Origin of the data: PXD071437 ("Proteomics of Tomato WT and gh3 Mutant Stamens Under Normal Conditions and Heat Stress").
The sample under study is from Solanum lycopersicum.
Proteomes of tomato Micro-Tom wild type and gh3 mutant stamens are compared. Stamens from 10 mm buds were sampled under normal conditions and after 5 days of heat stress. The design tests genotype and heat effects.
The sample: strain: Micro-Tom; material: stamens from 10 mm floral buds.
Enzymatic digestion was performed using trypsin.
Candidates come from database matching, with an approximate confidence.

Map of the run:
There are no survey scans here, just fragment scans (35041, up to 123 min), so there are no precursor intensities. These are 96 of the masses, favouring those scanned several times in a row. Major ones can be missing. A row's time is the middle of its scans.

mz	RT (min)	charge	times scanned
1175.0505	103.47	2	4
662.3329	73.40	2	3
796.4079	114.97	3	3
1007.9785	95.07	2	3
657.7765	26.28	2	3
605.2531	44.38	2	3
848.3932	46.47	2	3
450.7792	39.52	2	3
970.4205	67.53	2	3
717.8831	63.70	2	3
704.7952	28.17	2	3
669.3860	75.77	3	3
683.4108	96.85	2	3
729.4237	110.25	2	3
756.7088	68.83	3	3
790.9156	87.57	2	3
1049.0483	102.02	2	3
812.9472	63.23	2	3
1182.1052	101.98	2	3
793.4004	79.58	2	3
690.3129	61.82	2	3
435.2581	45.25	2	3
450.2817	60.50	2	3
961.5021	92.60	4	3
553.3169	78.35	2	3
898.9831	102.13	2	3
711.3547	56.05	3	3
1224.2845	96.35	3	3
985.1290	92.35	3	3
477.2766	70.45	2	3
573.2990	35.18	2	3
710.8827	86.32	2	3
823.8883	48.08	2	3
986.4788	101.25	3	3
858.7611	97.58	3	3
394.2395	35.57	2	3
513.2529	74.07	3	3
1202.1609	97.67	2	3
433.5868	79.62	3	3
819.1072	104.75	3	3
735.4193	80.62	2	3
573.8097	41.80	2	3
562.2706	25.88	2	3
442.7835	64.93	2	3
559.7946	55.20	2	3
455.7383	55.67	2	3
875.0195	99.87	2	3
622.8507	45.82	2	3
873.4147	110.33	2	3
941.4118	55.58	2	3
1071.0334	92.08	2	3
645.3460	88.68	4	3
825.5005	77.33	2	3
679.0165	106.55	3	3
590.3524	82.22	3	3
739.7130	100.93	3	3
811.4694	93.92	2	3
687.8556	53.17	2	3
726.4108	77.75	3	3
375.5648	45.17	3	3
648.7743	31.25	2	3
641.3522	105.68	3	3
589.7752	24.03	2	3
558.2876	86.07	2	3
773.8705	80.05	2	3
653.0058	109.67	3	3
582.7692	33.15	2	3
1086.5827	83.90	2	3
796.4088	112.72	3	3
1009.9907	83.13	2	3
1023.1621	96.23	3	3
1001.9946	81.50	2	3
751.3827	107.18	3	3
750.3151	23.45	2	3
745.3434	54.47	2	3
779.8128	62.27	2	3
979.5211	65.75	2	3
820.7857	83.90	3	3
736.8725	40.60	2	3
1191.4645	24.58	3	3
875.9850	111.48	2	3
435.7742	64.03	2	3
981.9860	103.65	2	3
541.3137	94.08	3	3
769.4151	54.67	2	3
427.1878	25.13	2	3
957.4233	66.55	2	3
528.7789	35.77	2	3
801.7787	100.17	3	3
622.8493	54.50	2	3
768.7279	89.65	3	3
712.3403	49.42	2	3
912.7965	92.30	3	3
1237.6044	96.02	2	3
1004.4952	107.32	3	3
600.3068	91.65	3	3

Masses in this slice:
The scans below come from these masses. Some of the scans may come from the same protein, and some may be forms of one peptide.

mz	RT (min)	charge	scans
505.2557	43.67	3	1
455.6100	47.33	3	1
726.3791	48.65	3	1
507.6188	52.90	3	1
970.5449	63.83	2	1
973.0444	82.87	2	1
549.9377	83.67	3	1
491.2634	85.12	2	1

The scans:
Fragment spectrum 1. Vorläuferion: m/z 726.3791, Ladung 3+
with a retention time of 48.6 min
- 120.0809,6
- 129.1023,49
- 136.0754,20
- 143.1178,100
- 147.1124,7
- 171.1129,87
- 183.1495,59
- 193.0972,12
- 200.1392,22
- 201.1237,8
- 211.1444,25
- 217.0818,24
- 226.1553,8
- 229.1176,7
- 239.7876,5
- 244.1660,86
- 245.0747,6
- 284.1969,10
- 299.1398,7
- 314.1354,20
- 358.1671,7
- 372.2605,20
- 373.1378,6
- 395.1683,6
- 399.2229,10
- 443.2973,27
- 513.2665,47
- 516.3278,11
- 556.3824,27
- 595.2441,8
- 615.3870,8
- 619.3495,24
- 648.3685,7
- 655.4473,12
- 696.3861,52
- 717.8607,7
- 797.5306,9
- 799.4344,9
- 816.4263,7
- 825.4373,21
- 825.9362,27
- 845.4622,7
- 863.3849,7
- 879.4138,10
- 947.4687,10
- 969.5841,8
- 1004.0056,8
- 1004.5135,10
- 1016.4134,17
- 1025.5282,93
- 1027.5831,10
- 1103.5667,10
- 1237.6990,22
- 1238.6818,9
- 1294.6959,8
Fragment matches: 147.1124 -> y1, 244.1660 -> y2, 372.2605 -> y3, 443.2973 -> y4, 556.3824 -> y5, 655.4473 -> y6, 797.5306 -> y8, 969.5841 -> y10, 1237.6990 -> y13, 619.3495 -> y13 2+, 1294.6959 -> y14, 696.3861 -> y15 2+, 825.4373 -> y19 2+, 947.4687 -> y21 2+, 1004.0056 -> y22 2+, 171.1129 -> b2, 284.1969 -> b3, 399.2229 -> b4, 129.1023 -> y1-H2O, 226.1553 -> y2-H2O, 816.4263 -> y19-H2O 2+, 143.1178 -> a2, 200.1392 -> internal AK, 201.1237 -> internal LD-CO, 217.0818 -> internal DE-CO, 229.1176 -> internal LD, 245.0747 -> internal DE, 825.9362 -> y19 2+ iso1, 1004.5135 -> y22 2+ iso1
Sequences that fit: {"AVLDEGGSGPGPNGGDAAVIAKPK": "firm"}
Protein: Vesicle-fusing ATPase (A0A3Q7JP89)

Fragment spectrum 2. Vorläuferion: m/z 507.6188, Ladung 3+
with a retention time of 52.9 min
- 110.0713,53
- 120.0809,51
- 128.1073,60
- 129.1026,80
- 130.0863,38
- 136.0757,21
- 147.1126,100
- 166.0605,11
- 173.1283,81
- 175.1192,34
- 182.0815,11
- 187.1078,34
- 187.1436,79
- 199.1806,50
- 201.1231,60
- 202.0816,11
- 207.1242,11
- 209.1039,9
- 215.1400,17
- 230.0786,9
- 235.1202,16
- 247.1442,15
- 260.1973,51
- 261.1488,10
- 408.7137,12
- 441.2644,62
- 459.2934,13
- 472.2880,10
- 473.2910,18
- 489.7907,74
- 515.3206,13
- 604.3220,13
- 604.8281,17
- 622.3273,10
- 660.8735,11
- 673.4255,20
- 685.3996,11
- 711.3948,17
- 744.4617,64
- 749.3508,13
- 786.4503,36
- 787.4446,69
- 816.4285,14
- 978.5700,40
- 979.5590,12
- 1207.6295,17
Fragment matches: 147.1126 -> y1, 260.1973 -> y2, 459.2934 -> y4, 673.4255 -> y6, 744.4617 -> y7, 441.2644 -> y8 2+, 978.5700 -> y9, 489.7907 -> y9 2+, 1207.6295 -> y11, 604.3220 -> y11 2+, 660.8735 -> y12 2+, 711.3948 -> y13 2+, 201.1231 -> b2, 129.1026 -> y1-H2O, 130.0863 -> y1-NH3, 622.3273 -> b6-H2O, 173.1283 -> a2, 187.1436 -> internal TI-CO, 202.0816 -> internal DN-CO, 207.1242 -> internal PH-CO, 209.1039 -> internal HA, 215.1400 -> internal TI, 230.0786 -> internal DN, 235.1202 -> internal PH, 110.0713 -> imm H, 604.8281 -> y11 2+ iso1
Sequences that fit: {"VTIDNPHATIAQLK": "firm"}
Protein: MPN domain-containing protein (LOC101248688, A0A3Q7HZ04)

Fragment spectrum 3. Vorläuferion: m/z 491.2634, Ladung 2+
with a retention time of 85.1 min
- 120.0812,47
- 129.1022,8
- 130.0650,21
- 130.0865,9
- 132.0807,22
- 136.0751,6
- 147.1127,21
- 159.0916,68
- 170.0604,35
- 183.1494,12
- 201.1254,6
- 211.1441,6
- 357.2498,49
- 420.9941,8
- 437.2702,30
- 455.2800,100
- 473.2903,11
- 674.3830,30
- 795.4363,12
Fragment matches: 147.1127 -> y1, 357.2498 -> y3, 795.4363 -> y7, 129.1022 -> y1-H2O, 130.0865 -> y1-NH3, 183.1494 -> internal PL-CO, 211.1441 -> internal PL, 120.0812 -> imm F, 159.0916 -> imm W
Sequences that fit: {"WSGFFPLK": "fair"}
Protein: YTH domain-containing family protein (LOC101267743, A0A3Q7EQ88), if the peptide is right

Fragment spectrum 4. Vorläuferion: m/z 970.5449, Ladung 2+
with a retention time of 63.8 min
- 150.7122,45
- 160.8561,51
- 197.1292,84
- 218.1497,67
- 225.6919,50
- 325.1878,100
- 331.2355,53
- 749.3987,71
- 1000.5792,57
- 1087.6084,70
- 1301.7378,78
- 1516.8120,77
Fragment matches: 218.1497 -> y2, 331.2355 -> y3, 1000.5792 -> y9, 1087.6084 -> y10, 1301.7378 -> y12, 1516.8120 -> y14, 197.1292 -> b2, 325.1878 -> internal PVQ
Sequences that fit: {"VPVQSQTLSSNQNLLLAK": "good"}
Protein: MPN domain-containing protein (LOC101248688, A0A3Q7HZ04)

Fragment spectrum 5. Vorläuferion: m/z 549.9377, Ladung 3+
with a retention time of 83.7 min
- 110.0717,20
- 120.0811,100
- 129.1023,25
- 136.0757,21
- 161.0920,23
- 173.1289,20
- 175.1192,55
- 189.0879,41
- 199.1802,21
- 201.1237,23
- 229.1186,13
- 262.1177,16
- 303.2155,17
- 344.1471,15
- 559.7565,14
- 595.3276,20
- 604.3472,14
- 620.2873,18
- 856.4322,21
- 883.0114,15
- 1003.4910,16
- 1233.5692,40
Fragment matches: 175.1192 -> y1, 303.2155 -> y2, 595.3276 -> y4, 856.4322 -> y6, 1003.4910 -> y7, 559.7565 -> y8 2+, 1233.5692 -> y9, 189.0879 -> b2, 161.0920 -> a2, 173.1289 -> internal SI-CO, 201.1237 -> internal SI, 229.1186 -> internal LD, 262.1177 -> internal FN, 344.1471 -> internal LDD, 120.0811 -> imm F, 136.0757 -> imm Y
Sequences that fit: {"TSILDDFNFYEKR": "firm"}
Protein: YTH domain-containing family protein (LOC101267743, A0A3Q7EQ88)

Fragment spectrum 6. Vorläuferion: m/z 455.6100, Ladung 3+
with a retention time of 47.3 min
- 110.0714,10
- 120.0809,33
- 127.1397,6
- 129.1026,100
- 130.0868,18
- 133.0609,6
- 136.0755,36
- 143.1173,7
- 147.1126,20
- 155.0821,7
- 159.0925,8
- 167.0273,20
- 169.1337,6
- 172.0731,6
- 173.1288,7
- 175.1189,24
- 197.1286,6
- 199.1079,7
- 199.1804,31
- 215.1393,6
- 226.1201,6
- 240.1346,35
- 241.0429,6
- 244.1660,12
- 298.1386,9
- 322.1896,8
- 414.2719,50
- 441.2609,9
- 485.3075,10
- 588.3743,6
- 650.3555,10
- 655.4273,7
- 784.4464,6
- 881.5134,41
Fragment matches: 147.1126 -> y1, 414.2719 -> y4, 485.3075 -> y5, 784.4464 -> y8, 881.5134 -> y9, 441.2609 -> y9 2+, 129.1026 -> y1-H2O, 130.0868 -> y1-NH3, 199.1804 -> a2, 226.1201 -> internal APG, 298.1386 -> internal PEA
Sequences that fit: {"IIEKPEAVAPGLK": "good"}
Protein: YTH domain-containing family protein (LOC101267743, A0A3Q7EQ88)

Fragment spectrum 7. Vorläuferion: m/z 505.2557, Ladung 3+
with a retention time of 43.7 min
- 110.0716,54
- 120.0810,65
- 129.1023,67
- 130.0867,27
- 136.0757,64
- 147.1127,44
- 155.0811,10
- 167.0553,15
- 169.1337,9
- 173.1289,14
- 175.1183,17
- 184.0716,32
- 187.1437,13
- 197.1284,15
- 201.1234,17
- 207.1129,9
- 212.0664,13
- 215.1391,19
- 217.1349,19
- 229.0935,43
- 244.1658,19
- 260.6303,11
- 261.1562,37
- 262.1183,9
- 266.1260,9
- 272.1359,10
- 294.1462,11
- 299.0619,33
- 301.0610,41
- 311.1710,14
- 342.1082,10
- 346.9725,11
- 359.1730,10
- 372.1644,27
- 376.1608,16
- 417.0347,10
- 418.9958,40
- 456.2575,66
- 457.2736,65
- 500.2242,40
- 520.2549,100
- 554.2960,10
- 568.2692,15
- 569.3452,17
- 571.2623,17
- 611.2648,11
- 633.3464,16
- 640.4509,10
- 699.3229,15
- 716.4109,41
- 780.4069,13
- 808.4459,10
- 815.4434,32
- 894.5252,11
Fragment matches: 147.1127 -> y1, 261.1562 -> y2, 457.2736 -> y4, 815.4434 -> y7, 372.1644 -> b3, 500.2242 -> b4, 571.2623 -> b5, 699.3229 -> b6, 129.1023 -> y1-H2O, 130.0867 -> y1-NH3, 554.2960 -> y5-NH3, 207.1129 -> a2, 311.1710 -> internal NPV, 359.1730 -> internal PFN, 110.0716 -> imm H, 120.0810 -> imm F
Sequences that fit: {"SFHQAQPFNPVNK": "firm"}
Protein: YTH domain-containing family protein (LOC101267743, A0A3Q7EQ88)

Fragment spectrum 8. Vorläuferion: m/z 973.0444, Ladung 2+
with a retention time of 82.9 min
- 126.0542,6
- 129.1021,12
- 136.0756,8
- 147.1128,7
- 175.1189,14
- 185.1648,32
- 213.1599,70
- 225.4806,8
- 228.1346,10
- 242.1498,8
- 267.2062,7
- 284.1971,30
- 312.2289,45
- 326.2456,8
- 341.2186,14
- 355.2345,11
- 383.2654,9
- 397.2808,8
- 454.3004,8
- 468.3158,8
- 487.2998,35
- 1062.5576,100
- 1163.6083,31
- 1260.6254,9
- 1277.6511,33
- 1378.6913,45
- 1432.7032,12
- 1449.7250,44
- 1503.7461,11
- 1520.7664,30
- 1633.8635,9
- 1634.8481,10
Fragment matches: 175.1189 -> y1, 487.2998 -> y4, 1062.5576 -> y9, 1163.6083 -> y10, 1277.6511 -> y11, 1378.6913 -> y12, 1449.7250 -> y13, 1520.7664 -> y14, 1633.8635 -> y15, 213.1599 -> b2, 312.2289 -> b3, 1260.6254 -> y11-NH3, 1432.7032 -> y13-NH3, 1503.7461 -> y14-NH3, 185.1648 -> a2, 284.1971 -> internal VLA, 326.2456 -> internal LVL, 355.2345 -> internal VLAA, 397.2808 -> internal LVLA, 136.0756 -> imm Y
Sequences that fit: {"VLVLAATNTPYSLDQAIR": "firm"}
Protein: Vesicle-fusing ATPase (A0A3Q7JP89)

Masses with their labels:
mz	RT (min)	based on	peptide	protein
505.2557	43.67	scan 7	SFHQAQPFNPVNK	YTH domain-containing family protein (A0A3Q7EQ88)
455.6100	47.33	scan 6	IIEKPEAVAPGLK	YTH domain-containing family protein (A0A3Q7EQ88)
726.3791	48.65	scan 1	AVLDEGGSGPGPNGGDAAVIAKPK	Vesicle-fusing ATPase (A0A3Q7JP89)
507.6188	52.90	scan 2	VTIDNPHATIAQLK	MPN domain-containing protein (A0A3Q7HZ04)
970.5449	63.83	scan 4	VPVQSQTLSSNQNLLLAK	MPN domain-containing protein (A0A3Q7HZ04)
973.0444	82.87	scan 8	VLVLAATNTPYSLDQAIR	Vesicle-fusing ATPase (A0A3Q7JP89)
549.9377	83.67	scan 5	TSILDDFNFYEKR	YTH domain-containing family protein (A0A3Q7EQ88)
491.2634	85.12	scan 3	WSGFFPLK (uncertain)	YTH domain-containing family protein (A0A3Q7EQ88), if the peptide is right

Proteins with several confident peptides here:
- Scans 1 and 8: 2 peptides of Vesicle-fusing ATPase (A0A3Q7JP89). These scans cover residues 71-94 and 267-284 of its 844 residues.
- Scans 2 and 4: 2 peptides of MPN domain-containing protein (LOC101248688, A0A3Q7HZ04). These scans cover residues 14-27 and 36-53 of its 411 residues.
- Scans 5, 6 and 7: 3 peptides of YTH domain-containing family protein (LOC101267743, A0A3Q7EQ88). These scans cover residues 6-18, 202-214 and 475-487 of its 555 residues. Scan 3 may belong here too.